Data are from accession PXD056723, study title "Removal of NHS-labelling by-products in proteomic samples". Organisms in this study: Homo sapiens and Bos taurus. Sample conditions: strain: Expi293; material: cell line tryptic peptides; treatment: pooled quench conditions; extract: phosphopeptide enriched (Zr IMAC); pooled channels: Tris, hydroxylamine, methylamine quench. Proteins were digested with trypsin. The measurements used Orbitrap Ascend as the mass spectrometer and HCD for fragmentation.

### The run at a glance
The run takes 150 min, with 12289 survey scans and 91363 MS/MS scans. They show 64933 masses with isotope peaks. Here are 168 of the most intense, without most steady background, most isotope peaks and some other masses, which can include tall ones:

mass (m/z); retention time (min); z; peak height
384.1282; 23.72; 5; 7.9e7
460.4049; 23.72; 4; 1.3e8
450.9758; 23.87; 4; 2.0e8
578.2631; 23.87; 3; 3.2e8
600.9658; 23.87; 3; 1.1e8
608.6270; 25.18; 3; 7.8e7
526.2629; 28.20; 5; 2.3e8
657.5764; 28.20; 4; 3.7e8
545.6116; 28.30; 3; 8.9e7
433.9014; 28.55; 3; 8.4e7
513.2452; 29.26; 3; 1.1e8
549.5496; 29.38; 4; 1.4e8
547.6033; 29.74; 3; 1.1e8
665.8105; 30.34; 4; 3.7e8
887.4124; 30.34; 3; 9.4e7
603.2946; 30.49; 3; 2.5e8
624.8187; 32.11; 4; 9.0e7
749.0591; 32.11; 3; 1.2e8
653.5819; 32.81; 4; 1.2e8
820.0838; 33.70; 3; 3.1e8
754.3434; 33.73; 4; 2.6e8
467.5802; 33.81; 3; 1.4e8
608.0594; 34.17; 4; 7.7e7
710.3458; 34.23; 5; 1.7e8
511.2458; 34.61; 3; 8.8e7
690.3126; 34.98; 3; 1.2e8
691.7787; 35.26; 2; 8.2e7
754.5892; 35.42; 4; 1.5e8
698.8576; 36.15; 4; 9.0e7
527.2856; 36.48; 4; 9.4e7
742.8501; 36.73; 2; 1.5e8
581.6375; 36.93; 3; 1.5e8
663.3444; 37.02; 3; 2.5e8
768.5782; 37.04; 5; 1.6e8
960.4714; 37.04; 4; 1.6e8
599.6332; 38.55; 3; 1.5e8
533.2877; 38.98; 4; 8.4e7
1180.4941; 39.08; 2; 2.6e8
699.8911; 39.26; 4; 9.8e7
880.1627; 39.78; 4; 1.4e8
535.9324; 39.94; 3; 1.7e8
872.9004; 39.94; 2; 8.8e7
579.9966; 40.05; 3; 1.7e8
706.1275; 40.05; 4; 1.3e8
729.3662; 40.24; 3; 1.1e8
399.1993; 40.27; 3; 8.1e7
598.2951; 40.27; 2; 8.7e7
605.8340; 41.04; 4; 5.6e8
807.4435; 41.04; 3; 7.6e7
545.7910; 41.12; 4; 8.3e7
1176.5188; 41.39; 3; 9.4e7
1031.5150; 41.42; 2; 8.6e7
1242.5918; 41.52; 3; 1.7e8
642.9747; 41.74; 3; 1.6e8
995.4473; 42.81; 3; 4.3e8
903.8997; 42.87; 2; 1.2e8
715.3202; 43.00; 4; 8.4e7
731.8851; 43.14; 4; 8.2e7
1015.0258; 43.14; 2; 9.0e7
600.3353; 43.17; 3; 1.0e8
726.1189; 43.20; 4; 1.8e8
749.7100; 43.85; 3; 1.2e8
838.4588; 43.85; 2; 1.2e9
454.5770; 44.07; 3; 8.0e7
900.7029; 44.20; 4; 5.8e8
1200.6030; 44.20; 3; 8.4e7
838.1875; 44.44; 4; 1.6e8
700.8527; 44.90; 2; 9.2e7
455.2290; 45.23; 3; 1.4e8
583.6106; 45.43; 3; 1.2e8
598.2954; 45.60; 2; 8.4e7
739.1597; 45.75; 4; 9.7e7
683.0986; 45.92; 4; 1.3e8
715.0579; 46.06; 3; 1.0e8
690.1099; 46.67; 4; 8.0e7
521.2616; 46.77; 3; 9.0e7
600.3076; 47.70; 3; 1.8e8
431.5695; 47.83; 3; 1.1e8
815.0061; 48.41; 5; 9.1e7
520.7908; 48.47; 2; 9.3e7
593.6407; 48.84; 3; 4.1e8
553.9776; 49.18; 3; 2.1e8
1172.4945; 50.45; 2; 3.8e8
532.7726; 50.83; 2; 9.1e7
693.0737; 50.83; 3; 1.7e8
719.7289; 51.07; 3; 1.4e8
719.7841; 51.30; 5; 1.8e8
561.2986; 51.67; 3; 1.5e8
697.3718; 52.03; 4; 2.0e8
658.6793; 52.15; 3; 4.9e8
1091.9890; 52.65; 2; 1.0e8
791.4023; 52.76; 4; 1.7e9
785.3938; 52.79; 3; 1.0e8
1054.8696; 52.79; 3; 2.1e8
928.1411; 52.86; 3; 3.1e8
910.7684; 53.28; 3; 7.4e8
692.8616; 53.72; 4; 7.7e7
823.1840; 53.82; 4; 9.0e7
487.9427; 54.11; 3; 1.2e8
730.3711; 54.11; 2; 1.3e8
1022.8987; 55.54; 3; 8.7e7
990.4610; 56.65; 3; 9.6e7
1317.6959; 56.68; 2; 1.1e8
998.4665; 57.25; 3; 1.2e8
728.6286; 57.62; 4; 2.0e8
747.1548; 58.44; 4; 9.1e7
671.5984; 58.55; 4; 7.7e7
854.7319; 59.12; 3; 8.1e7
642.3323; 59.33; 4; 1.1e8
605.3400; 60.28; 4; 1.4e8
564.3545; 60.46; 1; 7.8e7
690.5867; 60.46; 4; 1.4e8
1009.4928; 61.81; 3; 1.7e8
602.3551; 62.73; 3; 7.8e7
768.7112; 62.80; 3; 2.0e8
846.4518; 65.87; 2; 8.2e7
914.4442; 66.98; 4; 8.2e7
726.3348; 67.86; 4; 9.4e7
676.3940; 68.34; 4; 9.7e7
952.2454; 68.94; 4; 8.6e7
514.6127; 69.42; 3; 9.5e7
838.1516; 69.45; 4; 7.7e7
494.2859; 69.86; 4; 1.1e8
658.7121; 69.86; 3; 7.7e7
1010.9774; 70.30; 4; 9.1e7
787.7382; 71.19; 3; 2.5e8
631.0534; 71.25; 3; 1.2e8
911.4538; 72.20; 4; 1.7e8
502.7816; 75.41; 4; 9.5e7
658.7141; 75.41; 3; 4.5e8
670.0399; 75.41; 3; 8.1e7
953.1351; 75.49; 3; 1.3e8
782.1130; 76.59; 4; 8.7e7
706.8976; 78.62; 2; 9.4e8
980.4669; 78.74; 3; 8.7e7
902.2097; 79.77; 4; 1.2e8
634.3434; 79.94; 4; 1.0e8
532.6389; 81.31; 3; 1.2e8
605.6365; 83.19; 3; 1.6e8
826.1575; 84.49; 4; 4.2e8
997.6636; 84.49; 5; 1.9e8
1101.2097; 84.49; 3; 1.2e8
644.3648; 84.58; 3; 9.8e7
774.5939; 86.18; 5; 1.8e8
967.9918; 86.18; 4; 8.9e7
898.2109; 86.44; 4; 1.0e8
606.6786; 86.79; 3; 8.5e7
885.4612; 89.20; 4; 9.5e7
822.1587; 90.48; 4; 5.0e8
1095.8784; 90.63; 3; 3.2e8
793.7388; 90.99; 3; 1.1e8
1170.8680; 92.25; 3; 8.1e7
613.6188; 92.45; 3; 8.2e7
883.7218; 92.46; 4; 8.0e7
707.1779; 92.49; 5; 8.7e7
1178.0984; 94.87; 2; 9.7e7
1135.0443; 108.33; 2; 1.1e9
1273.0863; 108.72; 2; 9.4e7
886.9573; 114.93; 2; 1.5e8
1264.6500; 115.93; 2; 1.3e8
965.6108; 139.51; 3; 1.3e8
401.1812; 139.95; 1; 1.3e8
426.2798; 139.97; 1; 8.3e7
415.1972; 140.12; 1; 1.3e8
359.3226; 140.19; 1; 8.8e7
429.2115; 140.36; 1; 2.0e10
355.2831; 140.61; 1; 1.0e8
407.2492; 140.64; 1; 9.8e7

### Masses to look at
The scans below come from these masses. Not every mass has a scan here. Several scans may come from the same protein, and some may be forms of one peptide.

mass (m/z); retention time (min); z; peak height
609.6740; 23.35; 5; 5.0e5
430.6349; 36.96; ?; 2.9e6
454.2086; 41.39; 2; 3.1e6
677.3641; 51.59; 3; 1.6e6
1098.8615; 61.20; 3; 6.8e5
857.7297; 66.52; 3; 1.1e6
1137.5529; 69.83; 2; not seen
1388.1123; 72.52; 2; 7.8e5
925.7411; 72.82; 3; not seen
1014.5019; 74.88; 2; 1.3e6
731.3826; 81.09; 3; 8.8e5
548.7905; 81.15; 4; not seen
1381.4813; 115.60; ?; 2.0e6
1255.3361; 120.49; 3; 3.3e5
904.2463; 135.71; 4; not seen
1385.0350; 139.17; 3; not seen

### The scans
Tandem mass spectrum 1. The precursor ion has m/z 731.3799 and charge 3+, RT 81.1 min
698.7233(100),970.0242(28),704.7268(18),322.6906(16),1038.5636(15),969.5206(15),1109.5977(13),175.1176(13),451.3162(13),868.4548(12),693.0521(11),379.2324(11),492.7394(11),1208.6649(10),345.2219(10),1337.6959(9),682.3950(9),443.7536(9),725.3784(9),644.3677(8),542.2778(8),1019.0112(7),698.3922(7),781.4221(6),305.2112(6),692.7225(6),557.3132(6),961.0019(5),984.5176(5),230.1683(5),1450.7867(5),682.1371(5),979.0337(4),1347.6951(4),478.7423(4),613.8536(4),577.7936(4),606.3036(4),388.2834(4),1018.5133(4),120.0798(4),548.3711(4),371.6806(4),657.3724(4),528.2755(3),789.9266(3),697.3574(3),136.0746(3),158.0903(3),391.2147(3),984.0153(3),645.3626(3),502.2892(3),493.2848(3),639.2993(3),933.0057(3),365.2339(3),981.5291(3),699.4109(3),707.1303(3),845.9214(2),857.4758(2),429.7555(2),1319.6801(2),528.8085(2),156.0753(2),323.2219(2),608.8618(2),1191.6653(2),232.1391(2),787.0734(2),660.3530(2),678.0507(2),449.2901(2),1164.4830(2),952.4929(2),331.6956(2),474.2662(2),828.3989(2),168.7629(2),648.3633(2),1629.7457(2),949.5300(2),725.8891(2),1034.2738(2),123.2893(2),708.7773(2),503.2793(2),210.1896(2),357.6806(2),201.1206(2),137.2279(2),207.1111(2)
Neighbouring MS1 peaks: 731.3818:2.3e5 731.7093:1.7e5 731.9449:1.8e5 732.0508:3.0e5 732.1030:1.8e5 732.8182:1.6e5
Fragment matches: 175.12 (y(1) +R), 345.22 (y(3) +GL), 474.27 (y(4) +E), 644.37 (y(6) +GL), 322.69 (y(6)²⁺), 781.42 (y(7) +H), 391.21 (y(7)²⁺), 868.45 (y(8) +S), 981.53 (y(9) +L), 1038.56 (y(10) +G), 1109.60 (y(11) +A), 1208.66 (y(12) +V), 1337.70 (y(13) +E), 1450.79 (y(14) +I), 725.89 (y(14)²⁺), 371.68 (b(3)²⁺ +[TMTpro]-RNS[Phospho]), 492.74 (b(5)²⁺ +IE), 542.28 (b(6)²⁺ +V), 577.79 (b(7)²⁺ +A), 606.30 (b(8)²⁺ +G), 158.09 (y(1)-NH3), 1319.68 (y(13)-H2O), 660.35 (y(13)-H2O²⁺), 379.23 (b(4)-H3PO4²⁺), 443.75 (b(5)-H3PO4²⁺), 493.28 (b(6)-H3PO4²⁺), 528.81 (b(7)-H3PO4²⁺), 557.31 (b(8)-H3PO4²⁺), 613.85 (b(9)-H3PO4²⁺), 657.37 (b(10)-H3PO4²⁺), 697.36 (b(10)-H2O²⁺), 698.72 (precursor-H3PO4³⁺), 725.38 (precursor-H2O³⁺), 201.12 (internal LS), 305.21 (tag ion)
Best hit: [TMTpro]-RNS[Phospho]IEVAGLSHGLEGLR (0.99)
From: Tyrosine-protein phosphatase non-receptor type 21 (PTPN21, Q16825)

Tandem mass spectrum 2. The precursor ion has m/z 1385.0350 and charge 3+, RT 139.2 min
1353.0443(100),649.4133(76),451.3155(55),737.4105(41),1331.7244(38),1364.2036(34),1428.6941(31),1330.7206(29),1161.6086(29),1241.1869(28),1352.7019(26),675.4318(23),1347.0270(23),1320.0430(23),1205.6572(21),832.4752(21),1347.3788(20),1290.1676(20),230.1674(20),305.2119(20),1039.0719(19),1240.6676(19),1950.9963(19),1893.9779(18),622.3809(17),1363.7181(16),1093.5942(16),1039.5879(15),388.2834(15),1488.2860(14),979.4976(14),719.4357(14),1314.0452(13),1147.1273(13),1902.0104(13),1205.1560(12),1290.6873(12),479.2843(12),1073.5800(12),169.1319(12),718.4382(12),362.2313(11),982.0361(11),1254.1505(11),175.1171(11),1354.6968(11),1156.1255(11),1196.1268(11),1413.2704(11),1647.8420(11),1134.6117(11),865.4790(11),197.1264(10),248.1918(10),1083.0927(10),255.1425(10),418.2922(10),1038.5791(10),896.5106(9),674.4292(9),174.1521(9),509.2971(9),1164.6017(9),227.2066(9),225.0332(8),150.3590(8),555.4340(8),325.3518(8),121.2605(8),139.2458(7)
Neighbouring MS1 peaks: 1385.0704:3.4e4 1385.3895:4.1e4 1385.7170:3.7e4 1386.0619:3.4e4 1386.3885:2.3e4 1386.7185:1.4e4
Fragment matches: 451.32 (y(1) +K[TMTpro]), 649.41 (y(3) +PT), 1428.69 (y(10)), 362.23 (b(1) +[TMTpro]-G), 509.30 (b(2) +F), 622.38 (b(3) +I), 737.41 (b(4) +D), 979.50 (b(6) +QN), 1254.15 (b(17)²⁺), 718.44 (y(4)-H3PO4), 832.48 (y(5)-H3PO4), 1134.61 (y(8)-H3PO4), 1330.72 (y(10)-H3PO4), 1161.61 (b(8)-H3PO4), 896.51 (b(11)-H3PO4²⁺), 982.04 (b(13)-H3PO4²⁺), 1038.58 (b(14)-H3PO4²⁺), 1205.16 (b(17)-H3PO4²⁺), 1240.67 (b(18)-H3PO4²⁺), 1354.70 (b(19)-NH3²⁺), 305.21 (tag ion), 1039.07 (b(14)-H3PO4²⁺ isotope), 1205.66 (b(17)-H3PO4²⁺ isotope), 1331.72 (y(10)-H3PO4 isotope)
Best hit: [TMTpro]-GFIDQNLS[Phospho]PTK[TMTpro]GNISFVAFPVSNTNS[Phospho]PTK[TMTpro] (0.98)
From: Transcription factor Dp-2 (TFDP2, Q14188)

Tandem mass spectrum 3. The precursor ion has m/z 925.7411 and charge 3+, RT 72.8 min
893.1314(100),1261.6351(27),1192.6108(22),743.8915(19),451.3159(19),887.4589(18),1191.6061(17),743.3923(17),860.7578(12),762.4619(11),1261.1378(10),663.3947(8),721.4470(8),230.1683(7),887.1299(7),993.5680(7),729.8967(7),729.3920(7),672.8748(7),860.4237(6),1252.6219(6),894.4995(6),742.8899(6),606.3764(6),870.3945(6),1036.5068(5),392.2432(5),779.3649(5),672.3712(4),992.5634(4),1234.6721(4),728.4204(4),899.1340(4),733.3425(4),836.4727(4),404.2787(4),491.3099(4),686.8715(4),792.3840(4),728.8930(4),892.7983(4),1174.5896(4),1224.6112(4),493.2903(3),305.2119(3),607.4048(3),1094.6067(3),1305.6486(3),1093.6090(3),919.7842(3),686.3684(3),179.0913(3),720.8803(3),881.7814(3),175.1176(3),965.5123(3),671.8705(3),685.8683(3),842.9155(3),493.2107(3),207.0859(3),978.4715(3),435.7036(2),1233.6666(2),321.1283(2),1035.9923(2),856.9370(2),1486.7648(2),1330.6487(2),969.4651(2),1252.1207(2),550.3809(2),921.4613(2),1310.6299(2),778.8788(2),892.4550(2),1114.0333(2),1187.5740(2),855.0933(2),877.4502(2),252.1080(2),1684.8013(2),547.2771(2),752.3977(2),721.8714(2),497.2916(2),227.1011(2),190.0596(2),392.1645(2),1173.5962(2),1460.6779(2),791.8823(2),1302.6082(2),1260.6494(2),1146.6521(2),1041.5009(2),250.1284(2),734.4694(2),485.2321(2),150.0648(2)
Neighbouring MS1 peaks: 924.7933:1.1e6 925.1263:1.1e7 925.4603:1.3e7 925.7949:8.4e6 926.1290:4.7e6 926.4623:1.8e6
Fragment matches: 175.12 (y(1) +R), 547.28 (y(5)), 733.34 (y(7) +GE), 870.39 (y(8) +H), 435.70 (y(8)²⁺), 969.47 (y(9) +V), 485.23 (y(9)²⁺), 1187.57 (y(11) +FA), 1302.61 (y(12) +D), 1460.68 (y(14) +SA), 779.36 (y(15)²⁺ +P), 404.28 (b(1) +[TMTpro]-V), 491.31 (b(2) +S), 728.42 (b(5)-H3PO4), 305.21 (tag ion)
Best hit: [TMTpro]-VSPAS[Phospho]PAGS[Phospho]PSADFAVHGESLGDR (0.90)
From: Endosome-associated-trafficking regulator 1 (ENTR1, Q96C92)

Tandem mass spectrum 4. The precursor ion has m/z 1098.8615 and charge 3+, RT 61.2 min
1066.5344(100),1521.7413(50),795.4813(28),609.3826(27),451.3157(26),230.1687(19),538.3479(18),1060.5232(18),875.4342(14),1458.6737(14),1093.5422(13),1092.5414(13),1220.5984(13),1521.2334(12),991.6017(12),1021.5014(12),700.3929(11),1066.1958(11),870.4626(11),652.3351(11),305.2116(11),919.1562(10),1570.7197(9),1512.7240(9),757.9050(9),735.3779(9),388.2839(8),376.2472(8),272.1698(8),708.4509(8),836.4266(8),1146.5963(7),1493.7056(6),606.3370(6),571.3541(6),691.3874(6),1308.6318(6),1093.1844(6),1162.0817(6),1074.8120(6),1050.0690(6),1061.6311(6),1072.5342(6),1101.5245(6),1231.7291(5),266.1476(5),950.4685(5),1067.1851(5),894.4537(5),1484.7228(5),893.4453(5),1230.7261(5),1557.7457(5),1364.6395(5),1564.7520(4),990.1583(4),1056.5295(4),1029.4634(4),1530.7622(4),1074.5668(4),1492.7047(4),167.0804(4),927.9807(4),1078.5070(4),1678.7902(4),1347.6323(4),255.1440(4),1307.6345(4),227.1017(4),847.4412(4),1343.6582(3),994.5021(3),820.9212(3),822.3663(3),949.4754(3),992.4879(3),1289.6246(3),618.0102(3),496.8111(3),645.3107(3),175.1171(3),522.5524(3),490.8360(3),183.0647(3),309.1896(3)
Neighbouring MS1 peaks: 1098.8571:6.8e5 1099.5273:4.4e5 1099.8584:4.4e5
Fragment matches: 451.32 (y(1) +K[TMTpro]), 538.35 (y(2) +S), 609.38 (y(3) +A), 708.45 (y(4) +V), 795.48 (y(5) +S), 991.60 (y(7) +PV), 1101.52 (y(18)²⁺), 376.25 (b(1) +[TMTpro]-A), 606.34 (b(3) +TE), 735.38 (b(4) +E), 836.43 (b(5) +T), 893.45 (b(6) +G), 1021.50 (b(7) +Q), 1092.54 (b(8) +A), 1220.60 (b(9) +Q), 1307.63 (b(10) +S), 1364.64 (b(11) +G), 1492.70 (b(12) +Q), 1230.73 (y(10)-H3PO4), 875.43 (b(6)-H2O), 1289.62 (b(10)-H2O), 1347.63 (b(11)-NH3), 305.21 (tag ion), 894.45 (b(6) isotope), 1093.54 (b(8) isotope), 1231.73 (y(10)-H3PO4 isotope), 1308.63 (b(10) isotope), 1493.71 (b(12) isotope)
Best hit: [TMTpro]-ATEETGQAQSGQANC[Carbamidomethyl]QGLS[Phospho]PVSVASK[TMTpro] with an M+1 precursor (0.85); or [TMTpro]-ATEETGQAQSGQAN[Deamidated]C[Carbamidomethyl]QGLS[Phospho]PVSVASK[TMTpro] (0.10)
The extra dalton could be deamidation or an isotope peak.
From: Isoform 3 of Zinc finger transcription factor Trps1 (TRPS1, Q9UHF7-3) (or a close relative)

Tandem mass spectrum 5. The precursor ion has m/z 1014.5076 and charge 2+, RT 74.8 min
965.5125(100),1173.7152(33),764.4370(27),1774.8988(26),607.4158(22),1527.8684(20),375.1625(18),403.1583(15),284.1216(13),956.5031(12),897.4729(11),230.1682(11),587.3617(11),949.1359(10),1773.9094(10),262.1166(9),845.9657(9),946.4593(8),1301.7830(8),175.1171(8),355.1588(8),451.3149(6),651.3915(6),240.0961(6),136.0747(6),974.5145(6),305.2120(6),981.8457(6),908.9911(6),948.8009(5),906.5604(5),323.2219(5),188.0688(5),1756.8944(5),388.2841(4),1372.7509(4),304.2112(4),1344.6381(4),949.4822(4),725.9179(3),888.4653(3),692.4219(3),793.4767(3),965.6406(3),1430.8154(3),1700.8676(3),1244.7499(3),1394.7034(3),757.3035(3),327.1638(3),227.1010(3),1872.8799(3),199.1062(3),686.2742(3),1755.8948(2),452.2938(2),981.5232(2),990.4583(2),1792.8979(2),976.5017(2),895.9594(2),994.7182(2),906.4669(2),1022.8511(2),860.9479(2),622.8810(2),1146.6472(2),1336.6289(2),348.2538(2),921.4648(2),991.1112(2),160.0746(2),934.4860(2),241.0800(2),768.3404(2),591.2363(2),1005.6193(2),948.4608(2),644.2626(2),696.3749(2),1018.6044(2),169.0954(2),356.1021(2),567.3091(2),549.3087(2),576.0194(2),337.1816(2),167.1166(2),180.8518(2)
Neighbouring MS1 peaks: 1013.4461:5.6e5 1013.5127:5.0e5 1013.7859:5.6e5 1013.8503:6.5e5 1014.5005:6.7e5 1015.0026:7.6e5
Fragment matches: 175.12 (y(1) +R), 607.42 (y(2) +K[TMTpro]), 793.48 (y(4) +AD), 906.56 (y(5) +L), 1005.62 (y(6) +V), 1173.72 (y(8) +PA), 587.36 (y(8)²⁺), 1244.75 (y(9) +A), 622.88 (y(9)²⁺), 1301.78 (y(10) +G), 651.39 (y(10)²⁺), 1430.82 (y(11) +E), 1527.87 (y(12) +P), 764.44 (y(12)²⁺), 845.97 (y(13)²⁺ +Y), 908.99 (y(15)-H3PO4²⁺), 240.10 (b(3)-H3PO4), 403.16 (b(4)-H3PO4), 686.27 (b(7)-H3PO4), 757.30 (b(8)-H3PO4), 1755.89 (b(15)-H3PO4), 965.51 (precursor-H3PO4²⁺), 169.10 (internal AP), 199.11 (internal PE-CO), 227.10 (internal PE), 284.12 (internal PEG), 355.16 (internal PEGA), 567.31 (internal PAVLAD), 136.07 (immonium Y), 305.21 (tag ion), 1756.89 (b(15)-H3PO4 isotope)
Best hit: [Acetyl]-AGS[Phospho]YPEGAPAVLADK[TMTpro]R (0.99)
From: tRNA N(3)-cytidine methyltransferase METTL2A (METTL2A, Q96IZ6)

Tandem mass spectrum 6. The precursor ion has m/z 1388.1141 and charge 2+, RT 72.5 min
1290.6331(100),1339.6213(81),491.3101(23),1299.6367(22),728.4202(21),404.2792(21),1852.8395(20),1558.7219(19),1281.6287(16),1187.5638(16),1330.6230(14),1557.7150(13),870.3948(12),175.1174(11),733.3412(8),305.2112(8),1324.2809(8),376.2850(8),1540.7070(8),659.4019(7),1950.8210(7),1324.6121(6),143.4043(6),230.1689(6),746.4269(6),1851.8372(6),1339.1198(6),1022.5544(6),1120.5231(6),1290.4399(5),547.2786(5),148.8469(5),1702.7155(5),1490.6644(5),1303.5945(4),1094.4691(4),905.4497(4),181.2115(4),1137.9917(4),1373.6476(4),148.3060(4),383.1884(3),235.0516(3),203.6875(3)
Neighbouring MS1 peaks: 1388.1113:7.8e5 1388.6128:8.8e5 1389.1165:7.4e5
Same neutral mass as scan 3, at another charge and at about the same time. The peaks in common include that scan's b(1), b(2), y(1), y(5), y(7), y(8) and y(11).
Fragment matches: 175.12 (y(1) +R), 547.28 (y(5)), 733.34 (y(7) +GE), 870.39 (y(8) +H), 1187.56 (y(11) +FAV), 1557.72 (y(15)), 404.28 (b(1) +[TMTpro]-V), 491.31 (b(2) +S), 659.40 (b(4) +PA), 1851.84 (y(19)-H3PO4), 728.42 (b(5)-H3PO4), 1120.52 (b(9)-H3PO4), 1490.66 (b(13)-H3PO4), 376.29 (a(1)), 1339.12 (precursor-H3PO4²⁺), 305.21 (tag ion), 1558.72 (y(15) isotope)
Best hit: [TMTpro]-VSPAS[Phospho]PAGS[Phospho]PSADFAVHGESLGDR (0.90)
From: Endosome-associated-trafficking regulator 1 (ENTR1, Q96C92)

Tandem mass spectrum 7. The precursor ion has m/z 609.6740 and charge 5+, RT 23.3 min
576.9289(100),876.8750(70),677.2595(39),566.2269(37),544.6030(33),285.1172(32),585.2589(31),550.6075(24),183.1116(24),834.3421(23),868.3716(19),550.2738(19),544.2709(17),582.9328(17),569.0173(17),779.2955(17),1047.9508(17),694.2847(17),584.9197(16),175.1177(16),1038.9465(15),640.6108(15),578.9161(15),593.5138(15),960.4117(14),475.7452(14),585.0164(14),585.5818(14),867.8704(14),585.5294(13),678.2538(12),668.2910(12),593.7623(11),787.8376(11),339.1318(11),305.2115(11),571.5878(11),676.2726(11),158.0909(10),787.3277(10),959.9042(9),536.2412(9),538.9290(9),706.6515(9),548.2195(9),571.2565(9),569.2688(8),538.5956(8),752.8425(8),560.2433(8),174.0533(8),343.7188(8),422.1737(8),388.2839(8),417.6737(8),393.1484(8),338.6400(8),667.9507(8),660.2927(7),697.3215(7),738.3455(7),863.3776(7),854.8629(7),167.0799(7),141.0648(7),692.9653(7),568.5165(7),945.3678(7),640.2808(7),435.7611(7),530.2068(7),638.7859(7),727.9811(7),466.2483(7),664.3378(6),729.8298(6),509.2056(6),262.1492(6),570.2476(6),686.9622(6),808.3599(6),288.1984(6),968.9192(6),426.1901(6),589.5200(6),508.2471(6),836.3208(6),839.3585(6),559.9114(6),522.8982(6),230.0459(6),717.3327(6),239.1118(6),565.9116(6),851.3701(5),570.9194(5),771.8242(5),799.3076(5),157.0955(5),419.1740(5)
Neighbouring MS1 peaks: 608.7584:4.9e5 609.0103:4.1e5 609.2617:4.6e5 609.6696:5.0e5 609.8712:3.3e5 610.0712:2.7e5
Fragment matches: nothing assigned
Best hit: none found

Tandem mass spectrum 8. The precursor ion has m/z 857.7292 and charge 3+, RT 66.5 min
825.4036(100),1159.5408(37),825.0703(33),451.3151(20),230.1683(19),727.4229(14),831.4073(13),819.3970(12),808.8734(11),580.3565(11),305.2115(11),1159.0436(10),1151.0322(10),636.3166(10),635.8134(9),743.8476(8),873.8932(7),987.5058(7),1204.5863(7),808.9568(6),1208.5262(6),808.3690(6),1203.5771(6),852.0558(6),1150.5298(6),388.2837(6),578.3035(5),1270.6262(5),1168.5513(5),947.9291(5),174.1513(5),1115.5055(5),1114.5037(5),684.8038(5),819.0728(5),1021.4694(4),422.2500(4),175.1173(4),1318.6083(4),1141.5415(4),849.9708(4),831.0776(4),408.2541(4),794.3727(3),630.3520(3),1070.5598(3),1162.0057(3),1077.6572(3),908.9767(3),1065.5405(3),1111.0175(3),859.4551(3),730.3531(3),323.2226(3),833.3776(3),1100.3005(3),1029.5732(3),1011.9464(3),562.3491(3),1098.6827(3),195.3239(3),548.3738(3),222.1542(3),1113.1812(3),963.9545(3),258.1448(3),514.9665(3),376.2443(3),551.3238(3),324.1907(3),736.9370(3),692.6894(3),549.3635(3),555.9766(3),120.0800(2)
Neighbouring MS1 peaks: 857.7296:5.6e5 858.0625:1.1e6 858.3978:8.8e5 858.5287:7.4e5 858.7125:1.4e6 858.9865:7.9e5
Fragment matches: 451.32 (y(1) +K[TMTpro]), 580.36 (y(2) +E), 727.42 (y(3) +F), 987.51 (y(5) +EM), 1203.58 (y(7) +SE), 1318.61 (y(8) +D), 324.19 (b(3)²⁺ +[TMTpro]-REG), 422.25 (b(5)²⁺ +PV), 684.80 (b(10)²⁺), 562.35 (y(2)-H2O), 630.35 (b(3)-NH3), 578.30 (b(9)-H3PO4²⁺), 1270.63 (b(10)-H3PO4), 635.81 (b(10)-H3PO4²⁺), 743.85 (b(12)-H3PO4²⁺), 808.37 (b(13)-H3PO4²⁺), 873.89 (b(14)-H3PO4²⁺), 1011.95 (b(16)-H3PO4²⁺), 825.07 (precursor-H3PO4³⁺), 852.06 (precursor-NH3³⁺), 120.08 (immonium F), 305.21 (tag ion), 636.32 (b(10)-H3PO4²⁺ isotope), 1204.59 (y(7) isotope)
Best hit: [TMTpro]-REGPVGGES[Phospho]DSEEMFEK[TMTpro] (0.99)
From: Microtubule cross-linking factor 1 (MTCL1, Q9Y4B5)

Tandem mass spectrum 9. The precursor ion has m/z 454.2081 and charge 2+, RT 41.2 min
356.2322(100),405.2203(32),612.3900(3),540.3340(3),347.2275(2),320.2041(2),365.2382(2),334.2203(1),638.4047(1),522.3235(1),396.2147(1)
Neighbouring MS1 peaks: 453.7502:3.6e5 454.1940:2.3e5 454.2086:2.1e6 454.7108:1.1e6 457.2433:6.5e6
Fragment matches: nothing assigned
Best hit: none found

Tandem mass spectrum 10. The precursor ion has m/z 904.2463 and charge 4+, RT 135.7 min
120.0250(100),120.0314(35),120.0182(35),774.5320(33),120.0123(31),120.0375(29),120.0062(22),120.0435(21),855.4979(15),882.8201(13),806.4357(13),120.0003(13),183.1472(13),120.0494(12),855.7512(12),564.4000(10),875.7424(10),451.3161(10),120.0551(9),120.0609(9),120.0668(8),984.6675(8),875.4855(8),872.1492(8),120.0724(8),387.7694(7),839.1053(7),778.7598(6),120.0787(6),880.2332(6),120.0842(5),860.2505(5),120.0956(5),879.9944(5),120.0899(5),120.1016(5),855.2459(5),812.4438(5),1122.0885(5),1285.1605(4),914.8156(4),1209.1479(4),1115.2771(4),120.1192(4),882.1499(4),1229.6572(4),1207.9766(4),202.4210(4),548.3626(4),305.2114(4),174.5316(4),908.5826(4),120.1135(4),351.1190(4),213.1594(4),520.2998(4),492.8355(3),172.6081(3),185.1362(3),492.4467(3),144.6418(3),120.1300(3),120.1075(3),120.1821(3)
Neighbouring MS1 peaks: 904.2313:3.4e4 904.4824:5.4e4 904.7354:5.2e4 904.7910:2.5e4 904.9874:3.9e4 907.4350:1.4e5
Fragment matches: nothing assigned
Best hit: no confident match

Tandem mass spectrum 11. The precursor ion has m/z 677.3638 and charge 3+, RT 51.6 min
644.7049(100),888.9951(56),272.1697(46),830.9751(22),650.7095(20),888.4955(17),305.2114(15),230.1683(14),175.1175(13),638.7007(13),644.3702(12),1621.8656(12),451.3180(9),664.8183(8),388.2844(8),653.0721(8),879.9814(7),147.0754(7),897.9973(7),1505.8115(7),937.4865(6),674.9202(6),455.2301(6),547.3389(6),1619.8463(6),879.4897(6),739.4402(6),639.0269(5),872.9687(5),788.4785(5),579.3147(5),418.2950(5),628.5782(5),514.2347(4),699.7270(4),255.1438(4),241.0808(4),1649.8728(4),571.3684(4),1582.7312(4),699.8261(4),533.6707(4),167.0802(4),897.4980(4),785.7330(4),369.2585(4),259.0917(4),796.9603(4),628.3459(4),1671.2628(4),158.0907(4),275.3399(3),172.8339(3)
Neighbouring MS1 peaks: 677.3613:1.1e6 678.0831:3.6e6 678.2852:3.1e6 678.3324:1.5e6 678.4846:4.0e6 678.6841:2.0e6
Fragment matches: 175.12 (y(1) +R), 272.17 (y(2) +P), 418.30 (b(1) +[TMTpro]-I), 547.34 (b(2) +E), 788.48 (b(4) +QL), 674.92 (b(6)²⁺ +QK[TMTpro]), 739.44 (b(7)²⁺ +E), 158.09 (y(1)-NH3), 255.14 (y(2)-NH3), 455.23 (y(4)-H3PO4), 830.98 (b(9)-H3PO4²⁺), 644.70 (precursor-H3PO4³⁺), 305.21 (tag ion)
Best hit: [TMTpro]-IEQLQK[TMTpro]ENS[Phospho]PR (0.99)
From: Microtubule cross-linking factor 1 (MTCL1, Q9Y4B5)

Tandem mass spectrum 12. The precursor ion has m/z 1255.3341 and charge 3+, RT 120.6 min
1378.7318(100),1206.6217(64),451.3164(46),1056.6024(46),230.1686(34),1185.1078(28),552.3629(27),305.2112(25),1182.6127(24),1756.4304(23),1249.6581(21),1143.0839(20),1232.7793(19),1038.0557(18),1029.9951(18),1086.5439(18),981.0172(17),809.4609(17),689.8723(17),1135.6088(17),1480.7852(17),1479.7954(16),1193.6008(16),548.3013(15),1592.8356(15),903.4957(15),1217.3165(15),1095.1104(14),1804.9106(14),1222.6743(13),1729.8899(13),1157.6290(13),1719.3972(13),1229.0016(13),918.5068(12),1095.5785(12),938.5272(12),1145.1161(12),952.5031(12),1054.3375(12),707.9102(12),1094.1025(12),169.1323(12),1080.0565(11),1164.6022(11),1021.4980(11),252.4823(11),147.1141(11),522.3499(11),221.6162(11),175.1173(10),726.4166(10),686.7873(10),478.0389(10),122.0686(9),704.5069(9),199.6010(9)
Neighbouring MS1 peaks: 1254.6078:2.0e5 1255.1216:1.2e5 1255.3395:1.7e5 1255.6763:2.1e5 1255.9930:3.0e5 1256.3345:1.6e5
Fragment matches: 451.32 (y(1) +K[TMTpro]), 552.36 (y(2) +T), 809.46 (y(4) +EQ), 1095.58 (y(7) +GTQ), 1182.61 (y(8) +S), 1378.73 (y(10) +PV), 689.87 (y(10)²⁺), 1479.80 (y(11) +T), 938.53 (y(15)²⁺), 548.30 (b(3) +[TMTpro]-GAD), 1030.00 (b(17)²⁺), 1086.54 (b(18)²⁺ +L), 1143.08 (b(19)²⁺ +L), 1193.60 (b(20)²⁺ +T), 1164.60 (y(8)-H2O), 1056.60 (b(8)-H3PO4), 952.50 (b(16)-H3PO4²⁺), 981.02 (b(17)-H3PO4²⁺), 1021.50 (b(17)-NH3²⁺), 1094.10 (b(19)-H3PO4²⁺), 1185.11 (b(20)-NH3²⁺), 1222.67 (precursor-H3PO4³⁺), 1249.66 (precursor-NH3³⁺), 305.21 (tag ion)
Best hit: [TMTpro]-GADILRGS[Phospho]PSYTQASLGLLTPVSGTQEQTK[TMTpro] (0.65); or [TMTpro]-GADILRGSPSYTQAS[Phospho]LGLLTPVSGTQEQTK[TMTpro] (0.15); or [TMTpro]-GADILRGSPS[Phospho]YTQASLGLLTPVSGTQEQTK[TMTpro] (0.05)
Same sequence; the site is what is uncertain.
From: Isoform 3 of Zinc finger transcription factor Trps1 (TRPS1, Q9UHF7-3) (or a close relative)

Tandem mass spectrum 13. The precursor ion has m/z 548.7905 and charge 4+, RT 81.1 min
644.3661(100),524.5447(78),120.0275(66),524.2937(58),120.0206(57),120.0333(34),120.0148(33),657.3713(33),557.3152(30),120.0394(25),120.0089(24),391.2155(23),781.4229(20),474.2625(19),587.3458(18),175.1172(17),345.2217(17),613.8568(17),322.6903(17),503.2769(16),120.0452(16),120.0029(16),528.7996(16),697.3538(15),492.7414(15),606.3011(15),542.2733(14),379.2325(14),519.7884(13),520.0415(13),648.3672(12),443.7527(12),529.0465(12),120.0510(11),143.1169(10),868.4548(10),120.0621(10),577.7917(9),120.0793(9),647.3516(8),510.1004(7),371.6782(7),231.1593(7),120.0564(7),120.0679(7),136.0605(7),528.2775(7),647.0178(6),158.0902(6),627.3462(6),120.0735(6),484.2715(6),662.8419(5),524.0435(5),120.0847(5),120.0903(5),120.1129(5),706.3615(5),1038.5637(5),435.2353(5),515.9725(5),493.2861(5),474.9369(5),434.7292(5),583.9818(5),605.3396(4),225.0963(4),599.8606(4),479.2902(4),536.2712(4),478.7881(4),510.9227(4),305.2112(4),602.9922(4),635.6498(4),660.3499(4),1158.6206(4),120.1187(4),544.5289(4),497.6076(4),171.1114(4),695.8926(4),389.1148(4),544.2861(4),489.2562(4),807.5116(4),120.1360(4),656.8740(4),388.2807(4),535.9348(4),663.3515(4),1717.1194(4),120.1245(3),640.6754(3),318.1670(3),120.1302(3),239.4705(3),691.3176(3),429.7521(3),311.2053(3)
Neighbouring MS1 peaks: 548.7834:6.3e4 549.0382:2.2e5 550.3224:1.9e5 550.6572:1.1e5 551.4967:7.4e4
Same neutral mass as scan 1, at another charge and at about the same time. Shared peaks include that scan's y(3), y(4), y(6), y(6)²⁺, y(7), y(7)²⁺, y(8) and y(10).
Fragment matches: 175.12 (y(1) +R), 345.22 (y(3) +GL), 474.26 (y(4) +E), 587.35 (y(5) +L), 644.37 (y(6) +G), 322.69 (y(6)²⁺), 781.42 (y(7) +H), 391.22 (y(7)²⁺), 868.45 (y(8) +S), 434.73 (y(8)²⁺), 1038.56 (y(10) +GL), 519.79 (y(10)²⁺), 484.27 (y(14)³⁺), 231.16 (b(1)²⁺ +[TMTpro]-R), 371.68 (b(3)²⁺ +NS[Phospho]), 492.74 (b(5)²⁺ +IE), 542.27 (b(6)²⁺ +V), 577.79 (b(7)²⁺ +A), 606.30 (b(8)²⁺ +G), 662.84 (b(9)²⁺ +L), 706.36 (b(10)²⁺ +S), 535.93 (b(12)³⁺ +HG), 635.65 (b(15)³⁺ +LEG), 158.09 (y(1)-NH3), 627.35 (y(6)-NH3), 660.35 (y(13)-H2O²⁺), 379.23 (b(4)-H3PO4²⁺), 443.75 (b(5)-H3PO4²⁺), 493.29 (b(6)-H3PO4²⁺), 528.80 (b(7)-H3PO4²⁺), 557.32 (b(8)-H3PO4²⁺), 613.86 (b(9)-H3PO4²⁺), 657.37 (b(10)-H3PO4²⁺), 697.35 (b(10)-H2O²⁺), 524.29 (precursor-H3PO4⁴⁺), 544.29 (precursor-H2O⁴⁺), 544.53 (precursor-NH3⁴⁺), 143.12 (internal VA-CO), 171.11 (internal VA), 225.10 (internal SH), 305.21 (tag ion), 435.24 (y(8)²⁺ isotope), 524.54 (precursor-H3PO4⁴⁺ isotope), 536.27 (b(12)³⁺ isotope)
Best hit: [TMTpro]-RNS[Phospho]IEVAGLSHGLEGLR (0.99)
From: Tyrosine-protein phosphatase non-receptor type 21 (PTPN21, Q16825)

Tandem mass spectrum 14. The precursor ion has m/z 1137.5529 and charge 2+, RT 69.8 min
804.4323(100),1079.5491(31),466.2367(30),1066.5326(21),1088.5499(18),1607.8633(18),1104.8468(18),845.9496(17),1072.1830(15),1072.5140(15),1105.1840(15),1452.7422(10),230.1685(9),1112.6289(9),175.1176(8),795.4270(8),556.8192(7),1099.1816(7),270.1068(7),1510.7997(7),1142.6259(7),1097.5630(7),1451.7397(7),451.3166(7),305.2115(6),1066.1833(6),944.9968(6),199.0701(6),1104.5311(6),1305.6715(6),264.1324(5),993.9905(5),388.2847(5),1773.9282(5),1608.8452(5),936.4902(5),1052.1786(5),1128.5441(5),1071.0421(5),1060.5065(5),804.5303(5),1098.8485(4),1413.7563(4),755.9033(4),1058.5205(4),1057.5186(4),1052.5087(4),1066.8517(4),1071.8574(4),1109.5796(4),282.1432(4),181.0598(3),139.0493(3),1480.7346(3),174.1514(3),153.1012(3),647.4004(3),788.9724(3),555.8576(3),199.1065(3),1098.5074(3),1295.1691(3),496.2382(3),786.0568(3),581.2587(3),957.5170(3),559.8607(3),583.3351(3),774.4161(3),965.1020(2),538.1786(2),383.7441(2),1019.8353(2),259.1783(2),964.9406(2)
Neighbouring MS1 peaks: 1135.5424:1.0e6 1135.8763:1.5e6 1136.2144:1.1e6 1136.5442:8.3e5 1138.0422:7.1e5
Fragment matches: 175.12 (y(1) +R), 466.24 (y(4) +GFS), 581.26 (y(5) +D), 1112.63 (y(7) +K[TMTpro]V), 1413.76 (y(10) +SVD), 1510.80 (y(11) +P), 755.90 (y(11)²⁺), 1607.86 (y(12) +P), 804.43 (y(12)²⁺), 993.99 (y(15)²⁺ +PTT[Phospho]), 795.43 (y(12)-H2O²⁺), 845.95 (y(13)-H3PO4²⁺), 945.00 (y(15)-H3PO4²⁺), 199.07 (b(2)-H2O), 270.11 (b(3)-H2O), 1088.55 (precursor-H3PO4²⁺), 1128.54 (precursor-H2O²⁺), 199.11 (internal PT), 264.13 (internal PPS-H2O), 282.14 (internal PPS), 496.24 (internal PPSVD), 647.40 (internal VDK[TMTpro]), 305.21 (tag ion)
Best hit: [Acetyl]-SSAPTT[Phospho]PPSVDK[TMTpro]VDGFSR (0.90)
From: Serine/threonine-protein phosphatase 2A 56 kDa regulatory subunit epsilon isoform (PPP2R5E, Q16537)

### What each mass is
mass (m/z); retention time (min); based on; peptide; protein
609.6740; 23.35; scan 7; unlabelled; -
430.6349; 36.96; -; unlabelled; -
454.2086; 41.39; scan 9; unlabelled; -
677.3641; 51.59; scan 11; [TMTpro]-IEQLQK[TMTpro]ENS[Phospho]PR; MTCL1
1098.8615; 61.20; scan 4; [TMTpro]-ATEETGQAQSGQANC[Carbamidomethyl]QGLS[Phospho]PVSVASK[TMTpro] with an M+1 precursor; TRPS1 (or a close relative)
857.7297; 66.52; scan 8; [TMTpro]-REGPVGGES[Phospho]DSEEMFEK[TMTpro]; MTCL1
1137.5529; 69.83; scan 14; [Acetyl]-SSAPTT[Phospho]PPSVDK[TMTpro]VDGFSR; PPP2R5E
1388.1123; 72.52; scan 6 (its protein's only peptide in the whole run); [TMTpro]-VSPAS[Phospho]PAGS[Phospho]PSADFAVHGESLGDR; ENTR1 (rests on one peptide)
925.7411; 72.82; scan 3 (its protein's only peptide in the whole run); [TMTpro]-VSPAS[Phospho]PAGS[Phospho]PSADFAVHGESLGDR; ENTR1 (rests on one peptide)
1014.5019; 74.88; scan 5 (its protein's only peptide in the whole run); [Acetyl]-AGS[Phospho]YPEGAPAVLADK[TMTpro]R; METTL2A (rests on one peptide)
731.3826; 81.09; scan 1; [TMTpro]-RNS[Phospho]IEVAGLSHGLEGLR; PTPN21
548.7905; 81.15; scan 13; [TMTpro]-RNS[Phospho]IEVAGLSHGLEGLR; PTPN21
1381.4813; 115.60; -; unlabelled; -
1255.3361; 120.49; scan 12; [TMTpro]-GADILRGS[Phospho]PSYTQASLGLLTPVSGTQEQTK[TMTpro] (site uncertain); TRPS1 (or a close relative)
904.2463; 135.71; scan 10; unlabelled; -
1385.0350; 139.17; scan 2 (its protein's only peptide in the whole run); [TMTpro]-GFIDQNLS[Phospho]PTK[TMTpro]GNISFVAFPVSNTNS[Phospho]PTK[TMTpro]; TFDP2 (rests on one peptide)

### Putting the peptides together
- Scans 4 and 12: 2 peptides of Isoform 3 of Zinc finger transcription factor Trps1 (TRPS1, Q9UHF7-3). These scans cover residues 164-189 and 800-829 of its 1285 residues. Each could also come from a close relative.
- Scans 8 and 11: 2 peptides of Microtubule cross-linking factor 1 (MTCL1, Q9Y4B5). These scans cover residues 768-784 and 1270-1280 of its 1905 residues.